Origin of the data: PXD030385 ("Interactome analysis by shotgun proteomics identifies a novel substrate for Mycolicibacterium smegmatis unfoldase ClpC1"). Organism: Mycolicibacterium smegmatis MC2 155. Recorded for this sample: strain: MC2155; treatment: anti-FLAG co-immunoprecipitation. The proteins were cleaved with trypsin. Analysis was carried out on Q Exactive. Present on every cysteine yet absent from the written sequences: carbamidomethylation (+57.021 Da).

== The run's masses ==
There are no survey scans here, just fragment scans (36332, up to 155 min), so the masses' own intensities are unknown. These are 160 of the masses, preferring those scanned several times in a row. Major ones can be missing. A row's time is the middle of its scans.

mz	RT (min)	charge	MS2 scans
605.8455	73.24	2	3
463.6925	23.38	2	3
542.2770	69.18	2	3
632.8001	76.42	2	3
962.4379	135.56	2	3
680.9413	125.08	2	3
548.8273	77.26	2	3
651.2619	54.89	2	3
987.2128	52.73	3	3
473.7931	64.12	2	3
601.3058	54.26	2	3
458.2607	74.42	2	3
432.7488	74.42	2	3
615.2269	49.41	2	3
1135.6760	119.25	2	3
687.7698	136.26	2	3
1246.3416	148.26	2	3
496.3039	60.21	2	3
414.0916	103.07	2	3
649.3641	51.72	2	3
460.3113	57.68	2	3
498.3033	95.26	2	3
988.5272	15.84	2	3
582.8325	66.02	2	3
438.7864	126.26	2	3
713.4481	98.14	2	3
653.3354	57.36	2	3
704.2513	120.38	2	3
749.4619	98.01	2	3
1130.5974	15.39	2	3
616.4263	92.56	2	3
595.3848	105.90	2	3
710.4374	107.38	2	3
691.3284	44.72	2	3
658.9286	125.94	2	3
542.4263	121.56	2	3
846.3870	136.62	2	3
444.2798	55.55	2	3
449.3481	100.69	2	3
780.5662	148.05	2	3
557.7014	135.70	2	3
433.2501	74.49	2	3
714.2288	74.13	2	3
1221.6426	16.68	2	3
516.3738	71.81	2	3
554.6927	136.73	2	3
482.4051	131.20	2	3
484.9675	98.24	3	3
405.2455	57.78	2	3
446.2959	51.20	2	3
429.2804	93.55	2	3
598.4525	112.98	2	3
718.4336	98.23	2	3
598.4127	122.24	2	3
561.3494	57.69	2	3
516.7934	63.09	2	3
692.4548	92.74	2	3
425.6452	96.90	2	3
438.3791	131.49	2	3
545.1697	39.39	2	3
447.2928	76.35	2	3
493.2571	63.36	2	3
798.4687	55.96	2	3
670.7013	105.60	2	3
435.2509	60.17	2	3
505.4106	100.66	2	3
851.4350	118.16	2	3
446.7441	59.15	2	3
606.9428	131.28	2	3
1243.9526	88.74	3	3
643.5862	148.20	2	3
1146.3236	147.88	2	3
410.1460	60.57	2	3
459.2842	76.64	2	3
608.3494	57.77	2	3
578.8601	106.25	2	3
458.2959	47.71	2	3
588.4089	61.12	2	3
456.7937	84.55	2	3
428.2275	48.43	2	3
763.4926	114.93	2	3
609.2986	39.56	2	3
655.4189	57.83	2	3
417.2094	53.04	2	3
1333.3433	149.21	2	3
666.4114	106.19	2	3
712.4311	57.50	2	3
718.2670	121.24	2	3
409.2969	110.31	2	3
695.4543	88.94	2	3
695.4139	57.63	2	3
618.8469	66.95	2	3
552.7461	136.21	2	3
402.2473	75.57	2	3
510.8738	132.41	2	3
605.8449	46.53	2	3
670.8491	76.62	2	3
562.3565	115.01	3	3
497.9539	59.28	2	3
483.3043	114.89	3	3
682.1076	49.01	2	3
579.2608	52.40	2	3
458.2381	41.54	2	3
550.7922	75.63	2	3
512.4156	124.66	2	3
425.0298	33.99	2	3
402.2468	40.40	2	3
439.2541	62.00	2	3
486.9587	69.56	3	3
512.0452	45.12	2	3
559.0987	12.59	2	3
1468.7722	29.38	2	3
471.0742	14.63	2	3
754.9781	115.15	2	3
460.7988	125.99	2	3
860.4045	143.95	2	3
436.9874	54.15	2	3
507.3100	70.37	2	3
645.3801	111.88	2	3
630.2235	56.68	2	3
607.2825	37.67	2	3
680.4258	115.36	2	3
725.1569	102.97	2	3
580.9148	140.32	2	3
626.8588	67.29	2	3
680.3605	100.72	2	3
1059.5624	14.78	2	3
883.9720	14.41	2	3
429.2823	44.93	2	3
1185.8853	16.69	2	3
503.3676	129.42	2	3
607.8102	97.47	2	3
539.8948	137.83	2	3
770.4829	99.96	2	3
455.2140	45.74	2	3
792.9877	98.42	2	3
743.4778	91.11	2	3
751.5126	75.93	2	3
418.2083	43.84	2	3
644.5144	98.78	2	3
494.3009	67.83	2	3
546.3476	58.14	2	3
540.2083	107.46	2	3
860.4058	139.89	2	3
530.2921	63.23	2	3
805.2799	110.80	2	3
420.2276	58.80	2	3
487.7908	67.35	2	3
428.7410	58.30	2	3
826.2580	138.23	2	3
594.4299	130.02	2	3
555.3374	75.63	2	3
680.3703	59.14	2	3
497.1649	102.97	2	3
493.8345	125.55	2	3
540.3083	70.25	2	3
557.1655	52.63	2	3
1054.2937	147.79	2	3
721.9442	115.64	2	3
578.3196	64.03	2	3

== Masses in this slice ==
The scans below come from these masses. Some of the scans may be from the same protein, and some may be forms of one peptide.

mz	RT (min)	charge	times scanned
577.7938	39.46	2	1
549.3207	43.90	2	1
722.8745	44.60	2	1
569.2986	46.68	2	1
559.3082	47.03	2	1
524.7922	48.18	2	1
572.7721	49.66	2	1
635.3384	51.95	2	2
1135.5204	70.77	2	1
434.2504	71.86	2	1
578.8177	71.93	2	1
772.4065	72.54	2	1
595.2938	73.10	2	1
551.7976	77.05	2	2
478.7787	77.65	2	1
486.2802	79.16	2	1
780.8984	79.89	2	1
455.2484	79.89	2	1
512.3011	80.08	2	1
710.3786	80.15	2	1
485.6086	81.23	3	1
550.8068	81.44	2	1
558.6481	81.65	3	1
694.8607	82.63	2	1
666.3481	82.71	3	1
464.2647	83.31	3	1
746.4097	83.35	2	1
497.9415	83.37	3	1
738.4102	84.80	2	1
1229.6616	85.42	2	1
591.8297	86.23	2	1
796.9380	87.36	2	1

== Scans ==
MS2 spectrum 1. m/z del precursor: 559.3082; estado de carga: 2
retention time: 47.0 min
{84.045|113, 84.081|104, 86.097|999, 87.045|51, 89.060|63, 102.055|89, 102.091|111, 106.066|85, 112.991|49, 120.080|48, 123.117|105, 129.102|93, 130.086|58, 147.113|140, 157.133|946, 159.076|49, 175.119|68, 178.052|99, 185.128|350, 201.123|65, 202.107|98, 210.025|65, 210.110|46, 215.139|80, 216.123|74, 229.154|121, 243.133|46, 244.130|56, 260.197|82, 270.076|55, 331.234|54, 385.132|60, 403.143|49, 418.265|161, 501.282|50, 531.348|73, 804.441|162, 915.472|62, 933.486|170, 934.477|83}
Peptide: ALEGTDISAIK, very high, 99%
From: Chaperone protein DnaK (dnaK, A0QQC8)
Fragment assignments:
ion	m/z
L/I immonium	86.097
a2	157.133
b2	185.128
y9	933.486
y8	804.441
y4	418.265
y1	147.113
E-H2O immonium	84.045
K-NH3 immonium	84.081
y1-H2O	129.102
E immonium	102.055
y2	260.197
int LE-CO	215.139
y5	531.348
int IS	201.123
y9-H2O	915.472
y1-NH3	130.086
y3	331.234
int GT	159.076
int EGTD	403.143
int LE	243.133

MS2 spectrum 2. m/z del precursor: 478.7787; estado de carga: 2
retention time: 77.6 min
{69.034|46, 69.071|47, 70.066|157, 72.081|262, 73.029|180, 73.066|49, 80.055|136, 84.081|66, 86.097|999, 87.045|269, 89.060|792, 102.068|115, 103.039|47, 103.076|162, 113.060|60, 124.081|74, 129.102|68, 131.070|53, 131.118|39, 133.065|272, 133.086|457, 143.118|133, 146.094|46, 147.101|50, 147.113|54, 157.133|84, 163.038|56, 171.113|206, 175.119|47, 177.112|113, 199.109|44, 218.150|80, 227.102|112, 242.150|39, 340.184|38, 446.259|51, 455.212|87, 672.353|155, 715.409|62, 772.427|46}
Peptide: VAIPELDAK via the M+1 peak, moderate, 80%
From: Extracellular solute-binding protein, family protein 5, putative (MSMEG_0643, A0QQ65), if the peptide is right
Fragment assignments:
ion	m/z
L/I immonium	86.097
V immonium	72.081
b2	171.113
P immonium	70.066
y6	672.353
a2	143.118
int PELD	455.212
y2	218.150
y1-H2O	129.102
K-NH3 immonium	84.081
y1	147.113
y4	446.259
int IPE	340.184

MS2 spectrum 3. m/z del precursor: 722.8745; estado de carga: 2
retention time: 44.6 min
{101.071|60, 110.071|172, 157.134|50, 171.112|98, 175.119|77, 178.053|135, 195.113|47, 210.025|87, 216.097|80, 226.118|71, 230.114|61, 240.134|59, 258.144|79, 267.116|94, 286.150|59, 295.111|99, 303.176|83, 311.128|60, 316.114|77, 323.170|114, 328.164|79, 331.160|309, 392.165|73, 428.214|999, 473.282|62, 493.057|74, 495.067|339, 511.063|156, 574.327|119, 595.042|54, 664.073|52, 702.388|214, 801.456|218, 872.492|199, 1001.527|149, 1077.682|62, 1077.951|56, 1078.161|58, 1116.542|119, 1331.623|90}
Peptide: IGSADEAVQTAVQR, very high, 99%
From: Spfh domain/band 7 family protein, putative (MSMEG_1517, A0QSL1)
Fragment assignments:
ion	m/z
int EAVQ	428.214
y7	801.456
y6	702.388
y8	872.492
y9	1001.527
y5	574.327
b2	171.112
y2	303.176
int GSA	216.097
b3	258.144
y1	175.119
int ADE	316.114
y4	473.282
Q immonium	101.071
y2-NH3	286.150
b3-H2O	240.134

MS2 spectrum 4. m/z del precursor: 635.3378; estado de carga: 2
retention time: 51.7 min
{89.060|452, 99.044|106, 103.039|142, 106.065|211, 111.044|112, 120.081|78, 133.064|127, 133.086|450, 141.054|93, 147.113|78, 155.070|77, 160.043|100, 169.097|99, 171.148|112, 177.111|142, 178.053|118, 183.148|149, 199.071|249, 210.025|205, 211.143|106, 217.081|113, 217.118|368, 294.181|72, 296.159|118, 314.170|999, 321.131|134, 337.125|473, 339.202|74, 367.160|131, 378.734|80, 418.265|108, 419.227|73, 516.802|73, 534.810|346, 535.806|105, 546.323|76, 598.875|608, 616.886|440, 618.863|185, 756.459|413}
Peptide: [Gln->pyro-Glu]-QSVSEPLQTGIK, high, 90%
From: ATP synthase subunit alpha (atpA, A0R202)
Fragment assignments:
ion	m/z
y7	756.459
b2	199.071
b4-H2O	367.160
y4	418.265
y7++	378.734
y1	147.113
y5	546.323

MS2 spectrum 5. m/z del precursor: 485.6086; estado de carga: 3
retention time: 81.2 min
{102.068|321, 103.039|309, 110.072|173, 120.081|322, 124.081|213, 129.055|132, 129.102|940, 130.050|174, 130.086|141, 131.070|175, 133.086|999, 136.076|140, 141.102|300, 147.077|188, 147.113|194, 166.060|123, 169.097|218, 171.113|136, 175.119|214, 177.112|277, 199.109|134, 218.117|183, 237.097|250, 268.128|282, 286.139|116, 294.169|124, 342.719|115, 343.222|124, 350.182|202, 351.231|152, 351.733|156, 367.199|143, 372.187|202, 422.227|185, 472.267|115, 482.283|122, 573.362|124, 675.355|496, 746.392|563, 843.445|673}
Peptide: VKPTSVPAFRPGAQ, high, 90%
From: DNA-binding protein HupB (hup, Q9ZHC5)
Fragment assignments:
ion	m/z
y8	843.445
y7	746.392
y6	675.355
F immonium	120.081
int PTS-H2O	268.128
y4	372.187
y1	147.077
y8++	422.227
y2	218.117
y1-NH3	130.050
int PTS	286.139
int PAFR	472.267

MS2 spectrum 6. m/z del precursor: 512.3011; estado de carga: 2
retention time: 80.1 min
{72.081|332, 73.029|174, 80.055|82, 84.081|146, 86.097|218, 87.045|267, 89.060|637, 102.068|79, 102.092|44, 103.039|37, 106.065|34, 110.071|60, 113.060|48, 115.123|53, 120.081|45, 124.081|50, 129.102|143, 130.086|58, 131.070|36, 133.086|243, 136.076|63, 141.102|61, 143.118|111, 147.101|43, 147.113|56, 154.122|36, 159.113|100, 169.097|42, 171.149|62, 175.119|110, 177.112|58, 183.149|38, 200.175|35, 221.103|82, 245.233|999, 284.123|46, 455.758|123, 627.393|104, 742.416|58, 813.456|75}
Peptide: LPADGPAVKR, very high, 99%
From: DNA-binding protein HupB (hup, Q9ZHC5)
Fragment assignments:
ion	m/z
V immonium	72.081
L/I immonium	86.097
K-NH3 immonium	84.081
y9++	455.758
y1	175.119
y6	627.393
y8	813.456
y7	742.416
int PAD	284.123
a2	183.149

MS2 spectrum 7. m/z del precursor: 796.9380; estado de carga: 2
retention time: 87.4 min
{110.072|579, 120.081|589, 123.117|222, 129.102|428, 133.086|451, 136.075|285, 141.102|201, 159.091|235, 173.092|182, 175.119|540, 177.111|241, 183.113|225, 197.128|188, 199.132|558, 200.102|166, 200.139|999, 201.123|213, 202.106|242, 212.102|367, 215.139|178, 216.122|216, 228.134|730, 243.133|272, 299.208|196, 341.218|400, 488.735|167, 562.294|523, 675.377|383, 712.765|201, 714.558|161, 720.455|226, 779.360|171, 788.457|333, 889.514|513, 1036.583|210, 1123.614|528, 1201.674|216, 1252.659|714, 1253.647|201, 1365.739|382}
Peptide: NLLESFTLLSNVSR, very high, 99%
From: Fumarate hydratase class II (fumC, A0R2U8)
Fragment assignments:
ion	m/z
a2	200.139
b2	228.134
y11	1252.659
F immonium	120.081
y1	175.119
y10	1123.614
y5	562.294
y8	889.514
b3	341.218
y6	675.377
y12	1365.739
y7	788.457
int LE	243.133
int LS-H2O	183.113
int LS	201.123
y9	1036.583
int TL-H2O	197.128
int TL	215.139

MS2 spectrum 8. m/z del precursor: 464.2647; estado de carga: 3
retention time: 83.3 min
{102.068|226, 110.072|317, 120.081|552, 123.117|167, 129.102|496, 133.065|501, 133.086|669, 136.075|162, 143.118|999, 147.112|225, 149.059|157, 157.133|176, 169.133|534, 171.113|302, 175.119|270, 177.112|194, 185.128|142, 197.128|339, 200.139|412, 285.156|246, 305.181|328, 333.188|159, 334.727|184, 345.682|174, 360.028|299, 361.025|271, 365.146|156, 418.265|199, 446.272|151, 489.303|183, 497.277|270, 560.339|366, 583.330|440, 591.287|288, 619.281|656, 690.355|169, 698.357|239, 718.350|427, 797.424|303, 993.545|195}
Peptide: GINIPVVDHITGR, very high, 99%
From: Carbamoyl phosphate synthase small chain (carA, I7G8A7)
Fragment assignments:
ion	m/z
a2	143.118
y5	583.330
H immonium	110.072
y7	797.424
b2	171.113
y1	175.119
y9++	497.277
b3	285.156
y6	698.357
y9	993.545
y3	333.188
y4	446.272

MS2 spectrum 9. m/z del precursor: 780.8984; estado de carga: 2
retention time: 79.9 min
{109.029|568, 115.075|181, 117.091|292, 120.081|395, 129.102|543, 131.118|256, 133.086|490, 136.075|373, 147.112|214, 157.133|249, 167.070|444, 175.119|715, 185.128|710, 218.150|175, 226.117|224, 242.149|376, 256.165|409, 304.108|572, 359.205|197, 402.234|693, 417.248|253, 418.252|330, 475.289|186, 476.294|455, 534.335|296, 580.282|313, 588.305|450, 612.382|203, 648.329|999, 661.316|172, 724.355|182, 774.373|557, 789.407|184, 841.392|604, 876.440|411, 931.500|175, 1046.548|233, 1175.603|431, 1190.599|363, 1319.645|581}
Peptide: IQEGSGLSKEEIDR, very high, 99%
From: Chaperone protein DnaK (dnaK, A0QQC8)
Fragment assignments:
ion	m/z
y1	175.119
y12	1319.645
y7	876.440
b2	242.149
y11	1190.599
y9	1046.548
y6	789.407
y13++	724.355
y5	661.316

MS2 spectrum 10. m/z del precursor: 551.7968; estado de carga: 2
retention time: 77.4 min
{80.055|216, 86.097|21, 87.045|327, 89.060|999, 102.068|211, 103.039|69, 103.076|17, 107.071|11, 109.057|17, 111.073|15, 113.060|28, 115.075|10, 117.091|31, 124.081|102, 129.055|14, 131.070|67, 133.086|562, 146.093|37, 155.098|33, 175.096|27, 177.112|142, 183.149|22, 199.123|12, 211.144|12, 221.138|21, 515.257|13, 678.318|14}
Peptide: LTPLYPNER, high, 90%
From: Transcription termination factor Rho (rho, I7G6F1)
Fragment assignments:
ion	m/z
L/I immonium	86.097
y5	678.318
y4	515.257

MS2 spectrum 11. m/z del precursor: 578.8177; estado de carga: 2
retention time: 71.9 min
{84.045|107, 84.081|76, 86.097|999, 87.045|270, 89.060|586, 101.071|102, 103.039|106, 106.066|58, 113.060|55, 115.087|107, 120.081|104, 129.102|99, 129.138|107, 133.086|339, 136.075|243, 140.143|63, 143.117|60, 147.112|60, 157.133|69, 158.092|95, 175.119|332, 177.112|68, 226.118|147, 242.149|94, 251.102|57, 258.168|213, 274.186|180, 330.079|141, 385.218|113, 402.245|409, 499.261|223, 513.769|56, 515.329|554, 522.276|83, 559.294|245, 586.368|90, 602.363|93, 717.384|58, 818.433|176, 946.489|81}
Peptide: IPQTDAVSVAR, very high, 99%
From: amidase (MSMEG_3970, A0QZC2)
Fragment assignments:
ion	m/z
L/I immonium	86.097
y1	175.119
y8	818.433
Q-NH3 immonium	84.045
Q immonium	101.071
y1-NH3	158.092
y6	602.363
y10++	522.276
y9	946.489
y7	717.384
y10-NH3++	513.769

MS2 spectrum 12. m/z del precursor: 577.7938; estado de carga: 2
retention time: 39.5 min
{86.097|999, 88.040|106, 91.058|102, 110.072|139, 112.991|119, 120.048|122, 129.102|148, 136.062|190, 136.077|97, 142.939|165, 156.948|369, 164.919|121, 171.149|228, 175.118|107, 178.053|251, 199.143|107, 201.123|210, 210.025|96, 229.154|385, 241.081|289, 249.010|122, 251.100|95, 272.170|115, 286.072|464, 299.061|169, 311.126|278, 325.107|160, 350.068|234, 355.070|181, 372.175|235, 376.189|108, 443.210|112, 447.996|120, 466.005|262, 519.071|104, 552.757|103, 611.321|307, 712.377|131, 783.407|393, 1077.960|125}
Peptide: [Acetyl]-TDIATPTHTR, high, 90%
From: Endoribonuclease L-PSP superfamily protein (MSMEG_1681, A0QT19)
Fragment assignments:
ion	m/z
L/I immonium	86.097
y7	783.407
y5	611.321
b2-H2O	241.081
b3	372.175
H immonium	110.072
y6	712.377
b4	443.210
y1	175.118
D immonium	88.040

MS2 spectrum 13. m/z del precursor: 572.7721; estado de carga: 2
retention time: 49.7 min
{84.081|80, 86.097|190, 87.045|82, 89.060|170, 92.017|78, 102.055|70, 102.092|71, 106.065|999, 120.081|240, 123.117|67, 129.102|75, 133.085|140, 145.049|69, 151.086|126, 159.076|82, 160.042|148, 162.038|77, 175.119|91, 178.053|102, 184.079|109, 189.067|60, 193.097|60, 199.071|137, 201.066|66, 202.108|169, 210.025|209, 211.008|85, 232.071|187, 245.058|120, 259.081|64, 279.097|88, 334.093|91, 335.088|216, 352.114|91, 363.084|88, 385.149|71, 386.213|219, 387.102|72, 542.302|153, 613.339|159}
Peptide: [Gln->pyro-Glu]-QGFSEAGVGPGR, high, 90%
From: Putative O-methyltransferase MSMEG_5073/MSMEI_4947 (MSMEG_5073, A0R2D5)
Fragment assignments:
ion	m/z
F immonium	120.081
y4	386.213
y7	613.339
y6	542.302
y1	175.119
b4-H2O	385.149
E immonium	102.055

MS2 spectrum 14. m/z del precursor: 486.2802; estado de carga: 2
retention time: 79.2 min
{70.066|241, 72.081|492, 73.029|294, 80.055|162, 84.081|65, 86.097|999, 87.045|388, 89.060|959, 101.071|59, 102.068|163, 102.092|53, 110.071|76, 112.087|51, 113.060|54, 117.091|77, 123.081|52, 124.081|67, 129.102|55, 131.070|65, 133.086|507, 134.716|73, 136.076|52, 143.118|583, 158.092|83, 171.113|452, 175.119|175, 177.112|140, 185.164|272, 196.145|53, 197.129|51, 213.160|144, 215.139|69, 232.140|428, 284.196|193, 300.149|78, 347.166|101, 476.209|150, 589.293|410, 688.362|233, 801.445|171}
Peptide: AVLVLEDGR, very high, 99%
From: Carbamoyl phosphate synthase small chain (carA, I7G8A7)
Fragment assignments:
ion	m/z
L/I immonium	86.097
a2	143.118
V immonium	72.081
b2	171.113
y2	232.140
y5	589.293
int VL-CO	185.164
y6	688.362
b3	284.196
y1	175.119
y7	801.445
y4	476.209
int VL	213.160
y3	347.166
y1-NH3	158.092
R-NH3 immonium	112.087

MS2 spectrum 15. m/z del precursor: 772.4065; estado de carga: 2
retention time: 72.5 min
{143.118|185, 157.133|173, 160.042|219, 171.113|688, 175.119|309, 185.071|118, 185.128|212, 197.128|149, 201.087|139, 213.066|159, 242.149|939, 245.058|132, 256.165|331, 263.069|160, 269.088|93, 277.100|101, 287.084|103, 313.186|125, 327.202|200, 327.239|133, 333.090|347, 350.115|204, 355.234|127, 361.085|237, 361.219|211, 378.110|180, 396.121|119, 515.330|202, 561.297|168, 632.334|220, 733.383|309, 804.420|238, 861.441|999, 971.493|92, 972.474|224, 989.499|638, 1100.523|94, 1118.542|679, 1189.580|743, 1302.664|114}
Peptide: VAALAEQGATAAESVR, very high, 99%
From: 3-hydroxyisobutyrate dehydrogenase family protein (MSMEG_5884, A0R4M2)
Fragment assignments:
ion	m/z
y9	861.441
b3	242.149
y12	1189.580
b2	171.113
y11	1118.542
y10	989.499
int AAL	256.165
y7	733.383
y1	175.119
y8	804.420
y10-NH3	972.474
y6	632.334
int AL	185.128
y3	361.219
int AALA	327.202
a2	143.118
int AL-CO	157.133
y5	561.297
int AE	201.087
a4	327.239
b4	355.234
y13	1302.664
y11-H2O	1100.523
y10-H2O	971.493

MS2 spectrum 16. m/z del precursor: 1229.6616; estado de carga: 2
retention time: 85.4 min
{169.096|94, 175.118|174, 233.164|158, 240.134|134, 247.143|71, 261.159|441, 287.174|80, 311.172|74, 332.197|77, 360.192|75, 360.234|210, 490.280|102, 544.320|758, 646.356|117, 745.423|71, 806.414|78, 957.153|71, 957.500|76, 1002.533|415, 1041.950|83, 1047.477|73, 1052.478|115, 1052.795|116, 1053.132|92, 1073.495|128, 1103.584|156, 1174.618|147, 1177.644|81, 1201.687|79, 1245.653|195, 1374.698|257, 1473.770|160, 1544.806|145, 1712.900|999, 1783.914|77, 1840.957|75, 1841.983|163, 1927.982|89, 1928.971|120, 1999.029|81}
Peptide: LFVVASGAPAAVEAATPVFDAIGQR via the M+1 peak, very high, 99%
From: 3-hydroxyisobutyrate dehydrogenase family protein (MSMEG_5884, A0R4M2)
Fragment assignments:
ion	m/z
y17	1712.900
y5	544.320
b2	261.159
y9	1002.533
y13	1374.698
y12	1245.653
y1	175.118
y14	1473.770
a2	233.164
y10	1103.584
y11	1174.618
y15	1544.806
int APA	240.134
y20 M+1	1928.971
int AP	169.096
y20	1927.982
y21	1999.029
y7	806.414
y18	1783.914
y19	1840.957
int APAA	311.172
int FV	247.143
b8	745.423

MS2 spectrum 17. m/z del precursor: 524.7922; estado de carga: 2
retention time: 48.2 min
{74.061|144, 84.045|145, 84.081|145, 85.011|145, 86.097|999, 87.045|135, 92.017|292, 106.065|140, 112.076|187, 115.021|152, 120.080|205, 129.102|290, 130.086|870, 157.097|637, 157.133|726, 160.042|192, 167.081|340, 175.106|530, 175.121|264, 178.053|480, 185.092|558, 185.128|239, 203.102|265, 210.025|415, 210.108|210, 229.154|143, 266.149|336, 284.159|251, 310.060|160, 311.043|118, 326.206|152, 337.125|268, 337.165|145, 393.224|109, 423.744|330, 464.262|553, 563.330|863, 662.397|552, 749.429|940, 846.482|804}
Peptide: TTPSVVAFAR, very high, 99%
From: Chaperone protein DnaK (dnaK, A0QQC8)
Fragment assignments:
ion	m/z
y7	749.429
y5	563.330
y8	846.482
b2-H2O	185.092
y4	464.262
y6	662.397
a2	175.106
int PSV-H2O	266.149
y8++	423.744
b2	203.102
y1	175.121
int PSV	284.159
F immonium	120.080
a1	74.061
y3	393.224

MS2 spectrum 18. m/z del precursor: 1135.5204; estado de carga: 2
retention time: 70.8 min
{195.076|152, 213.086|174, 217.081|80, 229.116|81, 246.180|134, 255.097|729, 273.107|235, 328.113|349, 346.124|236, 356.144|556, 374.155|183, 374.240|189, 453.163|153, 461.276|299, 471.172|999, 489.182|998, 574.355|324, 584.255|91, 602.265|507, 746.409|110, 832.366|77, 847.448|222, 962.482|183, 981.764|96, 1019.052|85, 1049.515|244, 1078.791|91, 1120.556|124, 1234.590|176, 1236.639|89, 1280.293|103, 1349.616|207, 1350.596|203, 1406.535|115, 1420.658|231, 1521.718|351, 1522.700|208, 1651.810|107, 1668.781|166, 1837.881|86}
Peptide: [Acetyl]-TETDLFTADNASDTGDLSGAVK, very high, 99%
From: Transcription termination factor Rho (rho, I7G6F1)
Fragment assignments:
ion	m/z
b4-H2O	471.172
b4	489.182
b2-H2O	255.097
b3-H2O	356.144
b5	602.265
y16	1521.718
int ETD-H2O	328.113
y6	574.355
y5	461.276
y11	1049.515
int ETD	346.124
b2	273.107
y15	1420.658
y9	847.448
y14	1349.616
y4	374.240
b3	374.155
y10	962.482
y13	1234.590
y17	1668.781
y2	246.180
y12	1120.556
b13-NH3	1406.535
y8	746.409
b5-H2O	584.255
int DL	229.116
int TD	217.081
b7-H2O	832.366

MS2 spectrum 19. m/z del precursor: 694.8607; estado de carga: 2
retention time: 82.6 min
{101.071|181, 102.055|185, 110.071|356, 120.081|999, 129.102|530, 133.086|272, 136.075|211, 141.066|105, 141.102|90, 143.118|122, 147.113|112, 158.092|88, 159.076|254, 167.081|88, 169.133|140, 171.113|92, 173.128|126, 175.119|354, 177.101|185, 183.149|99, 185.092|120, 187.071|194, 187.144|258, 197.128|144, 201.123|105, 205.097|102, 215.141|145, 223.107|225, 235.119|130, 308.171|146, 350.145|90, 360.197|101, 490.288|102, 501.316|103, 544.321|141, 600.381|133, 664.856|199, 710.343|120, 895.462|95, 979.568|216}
Peptide: AVHKGDSVTITGFG, moderate, 65%
From: DNA-binding protein HupB (hup, Q9ZHC5), if the peptide is right
Fragment assignments:
ion	m/z
F immonium	120.081
H immonium	110.071
y2	223.107
b3	308.171
a2	143.118
y2-H2O	205.097
b9	895.462
b2	171.113

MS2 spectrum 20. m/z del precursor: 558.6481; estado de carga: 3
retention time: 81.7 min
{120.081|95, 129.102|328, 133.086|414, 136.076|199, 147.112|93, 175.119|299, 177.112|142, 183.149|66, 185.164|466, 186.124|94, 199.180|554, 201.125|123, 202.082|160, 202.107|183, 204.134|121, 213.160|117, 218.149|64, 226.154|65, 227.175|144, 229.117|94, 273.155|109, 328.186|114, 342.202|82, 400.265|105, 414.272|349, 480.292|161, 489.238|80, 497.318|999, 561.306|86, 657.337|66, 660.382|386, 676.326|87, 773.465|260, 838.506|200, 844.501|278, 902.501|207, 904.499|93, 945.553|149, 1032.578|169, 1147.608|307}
Peptide: ILSGGVDSTALYPPKR, very high, 99%
From: Transcription termination factor Rho (rho, I7G6F1)
Fragment assignments:
ion	m/z
y4	497.318
a2	199.180
y5	660.382
y10	1147.608
y1	175.119
y7	844.501
y6	773.465
Y immonium	136.076
y9	1032.578
y4-NH3	480.292
int SGG	202.082
y8	945.553
b2	227.175
int LS	201.125
y3	400.265
int PK	226.154

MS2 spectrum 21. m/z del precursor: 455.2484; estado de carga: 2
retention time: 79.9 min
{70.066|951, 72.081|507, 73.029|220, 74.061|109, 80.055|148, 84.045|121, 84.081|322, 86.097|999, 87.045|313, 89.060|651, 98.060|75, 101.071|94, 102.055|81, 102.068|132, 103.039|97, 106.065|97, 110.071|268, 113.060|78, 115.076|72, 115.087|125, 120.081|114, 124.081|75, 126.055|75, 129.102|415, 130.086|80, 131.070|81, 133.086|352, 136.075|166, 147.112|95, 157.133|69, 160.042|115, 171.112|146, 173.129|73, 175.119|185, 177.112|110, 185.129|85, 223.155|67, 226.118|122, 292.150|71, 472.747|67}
Peptide: LAAAHAEAR, high, 90%
From: 3-hydroxyisobutyrate dehydrogenase family protein (MSMEG_5884, A0R4M2)
Fragment assignments:
ion	m/z
L/I immonium	86.097
H immonium	110.071
y1	175.119
E-H2O immonium	84.045
b2	185.129
E immonium	102.055
y5++	292.150
a2	157.133

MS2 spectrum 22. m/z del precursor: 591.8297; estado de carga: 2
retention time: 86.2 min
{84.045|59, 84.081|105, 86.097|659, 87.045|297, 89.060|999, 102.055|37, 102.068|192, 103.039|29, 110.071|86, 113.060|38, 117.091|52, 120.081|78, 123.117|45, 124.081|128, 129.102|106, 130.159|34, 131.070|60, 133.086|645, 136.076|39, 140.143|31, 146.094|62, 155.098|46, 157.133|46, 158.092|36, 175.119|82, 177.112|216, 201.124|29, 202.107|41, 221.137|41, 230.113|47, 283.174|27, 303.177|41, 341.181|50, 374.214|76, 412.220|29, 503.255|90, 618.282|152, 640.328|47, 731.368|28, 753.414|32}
Peptide: ALIDLATYFR, low, 60%
From: DNA polymerase III subunit delta' (holB, I7FU85), if the peptide is right
Fragment assignments:
ion	m/z
L/I immonium	86.097
y1	175.119
F immonium	120.081
a2	157.133
Y immonium	136.076
y1-NH3	158.092

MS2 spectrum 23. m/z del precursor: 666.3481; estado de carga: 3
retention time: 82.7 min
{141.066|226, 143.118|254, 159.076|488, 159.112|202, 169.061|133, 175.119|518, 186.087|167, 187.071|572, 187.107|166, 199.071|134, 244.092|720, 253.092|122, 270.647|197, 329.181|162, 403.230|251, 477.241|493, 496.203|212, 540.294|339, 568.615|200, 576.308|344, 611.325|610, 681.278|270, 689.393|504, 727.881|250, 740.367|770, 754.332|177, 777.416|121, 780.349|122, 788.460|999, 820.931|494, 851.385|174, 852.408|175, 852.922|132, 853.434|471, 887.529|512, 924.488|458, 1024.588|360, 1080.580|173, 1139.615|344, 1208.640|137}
Peptide: DAGISVSDIDHVVLVGGSTR, very high, 99%
From: Chaperone protein DnaK (dnaK, A0QQC8)
Fragment assignments:
ion	m/z
y8	788.460
b3	244.092
b2	187.071
y1	175.119
y9	887.529
y7	689.393
y16++	820.931
y5	477.241
a2	159.076
y10	1024.588
y6	576.308
y11	1139.615
y14++	727.881
int SV-CO	159.112
int SV	187.107
int AGIS	329.181
b2-H2O	169.061
int DH	253.092
y15++	777.416

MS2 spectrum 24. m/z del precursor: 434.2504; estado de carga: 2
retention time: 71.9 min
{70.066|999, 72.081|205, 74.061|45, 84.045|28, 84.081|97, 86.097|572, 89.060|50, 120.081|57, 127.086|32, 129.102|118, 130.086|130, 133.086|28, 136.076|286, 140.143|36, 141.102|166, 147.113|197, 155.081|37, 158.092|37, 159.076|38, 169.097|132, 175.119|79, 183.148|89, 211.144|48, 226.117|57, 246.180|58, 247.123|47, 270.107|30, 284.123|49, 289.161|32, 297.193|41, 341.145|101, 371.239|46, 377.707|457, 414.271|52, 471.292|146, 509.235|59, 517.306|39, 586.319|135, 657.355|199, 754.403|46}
Against scan 6, this peptide measures about 156.10 Da lighter. Moved by the same mass, divided by the ion's charge: scan 6's y6 to 471.292 (y5 here), y7 to 586.319 (y6 here), y8 to 657.355 (y7 here), y9++ to 377.707 (y8++ here).
Peptide: LPADGPAVK, very high, 99%
From: DNA-binding protein HupB (hup, Q9ZHC5)
Fragment assignments:
ion	m/z
P immonium	70.066
L/I immonium	86.097
y8++	377.707
V immonium	72.081
y7	657.355
y1	147.113
int PA-CO	141.102
y5	471.292
y6	586.319
int PA	169.097
y1-NH3	130.086
y1-H2O	129.102
int PADG	341.145
K-NH3 immonium	84.081
a2	183.148
int PADGPA	509.235
y2	246.180
int GPA	226.117
y4	414.271
int PAD	284.123
b2	211.144
y8	754.403
int GP	155.081
int GP-CO	127.086
int DGP	270.107

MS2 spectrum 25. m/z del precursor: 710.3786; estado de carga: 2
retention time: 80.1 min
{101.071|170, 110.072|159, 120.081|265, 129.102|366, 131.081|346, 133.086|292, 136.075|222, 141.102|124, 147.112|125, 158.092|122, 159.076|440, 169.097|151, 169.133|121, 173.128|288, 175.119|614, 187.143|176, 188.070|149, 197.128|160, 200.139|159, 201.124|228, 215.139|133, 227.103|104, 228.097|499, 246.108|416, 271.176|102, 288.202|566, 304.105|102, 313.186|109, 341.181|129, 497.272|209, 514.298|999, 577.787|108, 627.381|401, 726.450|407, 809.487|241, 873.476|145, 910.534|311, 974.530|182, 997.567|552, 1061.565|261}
Peptide: SASLSTM[Oxidation]VLPELR, very high, 99%
From: Transcription termination factor Rho (rho, I7G6F1)
Fragment assignments:
ion	m/z
y4	514.298
y1	175.119
y2	288.202
y9-CH4SO	997.567
b3-H2O	228.097
b2	159.076
b3	246.108
y6	726.450
y5	627.381
a2	131.081
y8-CH4SO	910.534
int SL-CO	173.128
y9	1061.565
y7-CH4SO	809.487
int SL	201.124
y4-NH3	497.272
y8	974.530
b4-H2O	341.181
y1-NH3	158.092
int PE	227.103
y2-NH3	271.176

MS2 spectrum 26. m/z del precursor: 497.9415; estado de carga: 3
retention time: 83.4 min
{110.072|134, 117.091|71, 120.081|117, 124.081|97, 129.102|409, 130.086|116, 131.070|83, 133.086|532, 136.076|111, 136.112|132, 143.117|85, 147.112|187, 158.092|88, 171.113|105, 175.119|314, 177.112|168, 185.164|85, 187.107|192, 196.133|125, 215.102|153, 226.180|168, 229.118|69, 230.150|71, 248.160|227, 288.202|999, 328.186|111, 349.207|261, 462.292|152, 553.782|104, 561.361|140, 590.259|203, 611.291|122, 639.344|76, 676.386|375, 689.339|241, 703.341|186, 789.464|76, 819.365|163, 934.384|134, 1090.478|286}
Peptide: M[Oxidation]NKAELIDVLTTK, very high, 99%
From: DNA-binding protein HupB (hup, Q9ZHC5)
Fragment assignments:
ion	m/z
y1-H2O	129.102
y6	676.386
y3	349.207
y2	248.160
b5	590.259
y1	147.112
b6	703.341
y4	462.292
y5	561.361
y1-NH3	130.086
int IDV	328.186
y7	789.464
b6-CH4SO	639.344
y2-H2O	230.150

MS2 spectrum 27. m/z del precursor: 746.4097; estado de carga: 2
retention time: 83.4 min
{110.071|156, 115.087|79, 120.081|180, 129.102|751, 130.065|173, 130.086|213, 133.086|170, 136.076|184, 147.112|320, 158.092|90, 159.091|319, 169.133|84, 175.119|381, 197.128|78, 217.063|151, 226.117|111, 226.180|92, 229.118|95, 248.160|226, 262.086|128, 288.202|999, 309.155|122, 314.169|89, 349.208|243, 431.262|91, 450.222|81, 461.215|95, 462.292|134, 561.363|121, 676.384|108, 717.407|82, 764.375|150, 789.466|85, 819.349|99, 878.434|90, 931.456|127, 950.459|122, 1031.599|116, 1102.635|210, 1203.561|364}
The same neutral mass as scan 26, at another charge and at about the same time. Shared peaks include scan 26's y1, y2, y3, y4, y5, y6 and y7.
Peptide: M[Oxidation]NKAELIDVLTTK, very high, 99%
From: DNA-binding protein HupB (hup, Q9ZHC5)
Fragment assignments:
ion	m/z
y1-H2O	129.102
y1	147.112
y3	349.208
y2	248.160
y1-NH3	130.086
y10	1102.635
y4	462.292
b2	262.086
b8	931.456
y5	561.363
y9	1031.599
y6	676.384
b4	461.215
int AEL	314.169
y7	789.466

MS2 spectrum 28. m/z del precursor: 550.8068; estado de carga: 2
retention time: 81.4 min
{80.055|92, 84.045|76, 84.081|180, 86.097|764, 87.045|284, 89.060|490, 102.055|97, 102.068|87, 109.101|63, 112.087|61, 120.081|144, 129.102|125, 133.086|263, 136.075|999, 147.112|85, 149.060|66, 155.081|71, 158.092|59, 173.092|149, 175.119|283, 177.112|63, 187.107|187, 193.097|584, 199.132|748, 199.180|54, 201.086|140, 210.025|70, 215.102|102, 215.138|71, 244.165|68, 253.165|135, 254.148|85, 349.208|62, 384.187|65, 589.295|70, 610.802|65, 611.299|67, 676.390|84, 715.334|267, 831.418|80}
Peptide: LRLETSPER, high, 90%
From: Transcription termination factor Rho (rho, I7G6F1)
Fragment assignments:
ion	m/z
L/I immonium	86.097
y1	175.119
b2-NH3	253.165
E immonium	102.055
y7	831.418
E-H2O immonium	84.045
y5	589.295
y3-NH3	384.187
R-NH3 immonium	112.087
y1-NH3	158.092

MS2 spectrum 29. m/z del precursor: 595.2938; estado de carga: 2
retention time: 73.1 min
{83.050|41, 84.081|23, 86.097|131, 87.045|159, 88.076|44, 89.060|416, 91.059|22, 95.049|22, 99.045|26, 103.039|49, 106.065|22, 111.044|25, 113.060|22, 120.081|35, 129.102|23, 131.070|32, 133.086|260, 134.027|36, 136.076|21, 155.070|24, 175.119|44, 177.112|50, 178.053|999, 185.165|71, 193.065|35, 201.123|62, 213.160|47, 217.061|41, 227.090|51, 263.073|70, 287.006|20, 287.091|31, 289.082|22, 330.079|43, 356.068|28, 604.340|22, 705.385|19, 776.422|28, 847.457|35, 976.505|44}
Peptide: unidentified

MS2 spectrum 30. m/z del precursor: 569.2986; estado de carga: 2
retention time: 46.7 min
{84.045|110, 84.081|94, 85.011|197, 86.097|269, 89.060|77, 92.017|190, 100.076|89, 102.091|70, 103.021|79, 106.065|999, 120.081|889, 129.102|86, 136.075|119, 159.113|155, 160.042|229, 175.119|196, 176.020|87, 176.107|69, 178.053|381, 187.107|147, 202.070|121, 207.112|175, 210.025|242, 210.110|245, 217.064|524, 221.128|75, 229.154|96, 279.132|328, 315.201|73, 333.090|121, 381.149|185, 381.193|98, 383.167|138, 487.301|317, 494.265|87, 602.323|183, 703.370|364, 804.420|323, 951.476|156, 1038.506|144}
Peptide: VSFTTDGGVVR, very high, 99%
From: Oligopeptide/dipeptide ABC transporter, ATPase subunit (MSMEI_0624, I7F683)
Fragment assignments:
ion	m/z
F immonium	120.081
y7	703.370
y8	804.420
y5	487.301
y1	175.119
y6	602.323
y9	951.476
a2	159.113
b2	187.107
y10	1038.506

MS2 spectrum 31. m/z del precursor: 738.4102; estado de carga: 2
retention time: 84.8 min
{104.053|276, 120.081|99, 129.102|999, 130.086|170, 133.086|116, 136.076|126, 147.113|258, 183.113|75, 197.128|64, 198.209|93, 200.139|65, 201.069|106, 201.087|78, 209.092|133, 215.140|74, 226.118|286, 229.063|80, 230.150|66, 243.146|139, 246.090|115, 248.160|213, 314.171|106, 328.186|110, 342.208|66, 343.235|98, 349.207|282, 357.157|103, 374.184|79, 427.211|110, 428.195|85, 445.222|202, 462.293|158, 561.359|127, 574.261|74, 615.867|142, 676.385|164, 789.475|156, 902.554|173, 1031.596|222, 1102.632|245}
Compared with scan 26, the neutral mass is about 16.00 Da lighter. Shared peaks include that scan's y1, y2, y3, y4, y5, y6 and y7. Moved by the same mass: scan 26's b5 to 574.261.
Peptide: MNKAELIDVLTTK, very high, 99%
From: DNA-binding protein HupB (hup, Q9ZHC5)
Fragment assignments:
ion	m/z
y1-H2O	129.102
y3	349.207
M immonium	104.053
y1	147.113
y10	1102.632
y9	1031.596
y2	248.160
b4	445.222
y8	902.554
y1-NH3	130.086
y6	676.385
y4	462.293
y7	789.475
y11++	615.867
int NK	243.146
y5	561.359
b2	246.090
int IDV	328.186
b4-H2O	427.211
int AEL	314.171
b3-NH3	357.157
b4-NH3	428.195
b2-NH3	229.063
b3	374.184
int AE	201.087
int LT	215.140
b5	574.261
y2-H2O	230.150
int KA	200.139
int LT-H2O	197.128

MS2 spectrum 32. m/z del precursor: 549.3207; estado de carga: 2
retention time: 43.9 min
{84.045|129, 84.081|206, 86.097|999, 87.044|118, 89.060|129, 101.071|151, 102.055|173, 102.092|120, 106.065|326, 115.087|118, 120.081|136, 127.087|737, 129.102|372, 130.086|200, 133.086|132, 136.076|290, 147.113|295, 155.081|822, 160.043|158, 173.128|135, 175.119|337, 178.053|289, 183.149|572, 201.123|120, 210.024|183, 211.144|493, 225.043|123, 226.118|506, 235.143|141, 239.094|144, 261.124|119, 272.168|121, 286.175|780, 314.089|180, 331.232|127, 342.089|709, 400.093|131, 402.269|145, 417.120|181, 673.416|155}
Peptide: GPAAQTGIAALK, very high, 99%
From: amidase (MSMEG_3970, A0QZC2)
Fragment assignments:
ion	m/z
L/I immonium	86.097
b2	155.081
a2	127.087
b3	226.118
y1-H2O	129.102
y1	147.113
K-NH3 immonium	84.081
y1-NH3	130.086
y7	673.416
Q immonium	101.071
y4	402.269
Q-NH3 immonium	84.045
y3	331.232

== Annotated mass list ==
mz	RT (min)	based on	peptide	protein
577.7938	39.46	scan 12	[Acetyl]-TDIATPTHTR	Endoribonuclease L-PSP superfamily protein (A0QT19)
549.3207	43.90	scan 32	GPAAQTGIAALK	amidase (A0QZC2)
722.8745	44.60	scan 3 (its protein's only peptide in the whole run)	IGSADEAVQTAVQR	Spfh domain/band 7 family protein, putative (A0QSL1) (rests on one peptide)
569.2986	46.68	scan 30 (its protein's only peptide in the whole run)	VSFTTDGGVVR	Oligopeptide/dipeptide ABC transporter, ATPase subunit (I7F683) (rests on one peptide)
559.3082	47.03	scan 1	ALEGTDISAIK	dnaK
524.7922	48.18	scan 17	TTPSVVAFAR	dnaK
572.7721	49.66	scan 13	[Gln->pyro-Glu]-QGFSEAGVGPGR	MSMEG_5073
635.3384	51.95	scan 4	[Gln->pyro-Glu]-QSVSEPLQTGIK	atpA
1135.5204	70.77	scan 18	[Acetyl]-TETDLFTADNASDTGDLSGAVK	rho
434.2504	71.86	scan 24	LPADGPAVK	hup
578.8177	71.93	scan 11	IPQTDAVSVAR	amidase (A0QZC2)
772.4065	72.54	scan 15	VAALAEQGATAAESVR	3-hydroxyisobutyrate dehydrogenase family protein (A0R4M2)
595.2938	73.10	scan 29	unknown	-
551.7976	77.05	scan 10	LTPLYPNER	rho
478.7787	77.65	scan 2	VAIPELDAK via the M+1 peak (uncertain)	Extracellular solute-binding protein, family protein 5, putative (A0QQ65), if the peptide is right
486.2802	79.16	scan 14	AVLVLEDGR	carA
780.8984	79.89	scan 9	IQEGSGLSKEEIDR	dnaK
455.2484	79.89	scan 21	LAAAHAEAR	3-hydroxyisobutyrate dehydrogenase family protein (A0R4M2)
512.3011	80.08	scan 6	LPADGPAVKR	hup
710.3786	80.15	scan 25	SASLSTM[Oxidation]VLPELR	rho
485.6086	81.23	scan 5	VKPTSVPAFRPGAQ	hup
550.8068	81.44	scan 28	LRLETSPER	rho
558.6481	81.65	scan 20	ILSGGVDSTALYPPKR	rho
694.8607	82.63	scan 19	AVHKGDSVTITGFG (uncertain)	hup, if the peptide is right
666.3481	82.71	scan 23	DAGISVSDIDHVVLVGGSTR	dnaK
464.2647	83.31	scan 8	GINIPVVDHITGR	carA
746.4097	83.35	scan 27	M[Oxidation]NKAELIDVLTTK	hup
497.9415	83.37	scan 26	M[Oxidation]NKAELIDVLTTK	hup
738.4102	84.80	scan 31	MNKAELIDVLTTK	hup
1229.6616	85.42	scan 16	LFVVASGAPAAVEAATPVFDAIGQR via the M+1 peak	3-hydroxyisobutyrate dehydrogenase family protein (A0R4M2)
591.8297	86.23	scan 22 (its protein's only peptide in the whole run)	ALIDLATYFR (uncertain)	holB, if the peptide is right (rests on one peptide)
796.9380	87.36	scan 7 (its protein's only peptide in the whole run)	NLLESFTLLSNVSR	fumC (rests on one peptide)

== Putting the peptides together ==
- Scans 1, 9, 17 and 23: 4 peptides of Chaperone protein DnaK (dnaK, A0QQC8). These scans cover residues 35-44, 299-318, 475-488 and 557-567 of its 622 residues.
- Scans 5, 6, 24, 26, 27 and 31: 4 peptides of DNA-binding protein HupB (hup, Q9ZHC5). These scans cover residues 1-13, 71-84 and 95-104 of its 208 residues. Scan 19 may belong here too.
- Scans 8 and 14: 2 peptides of Carbamoyl phosphate synthase small chain (carA, I7G8A7). These scans cover residues 12-20 and 288-300 of its 382 residues.
- Scans 10, 18, 20, 25 and 28: 5 peptides of Transcription termination factor Rho (rho, I7G6F1). These scans cover residues 23-44, 53-65, 397-414 and 542-557 of its 685 residues.
- Scans 11 and 32: 2 peptides of amidase (MSMEG_3970, A0QZC2). These scans cover residues 101-111 and 182-193 of its 467 residues.
- Scans 15, 16 and 21: 3 peptides of 3-hydroxyisobutyrate dehydrogenase family protein (MSMEG_5884, A0R4M2). These scans cover residues 36-51, 107-115 and 135-159 of its 299 residues.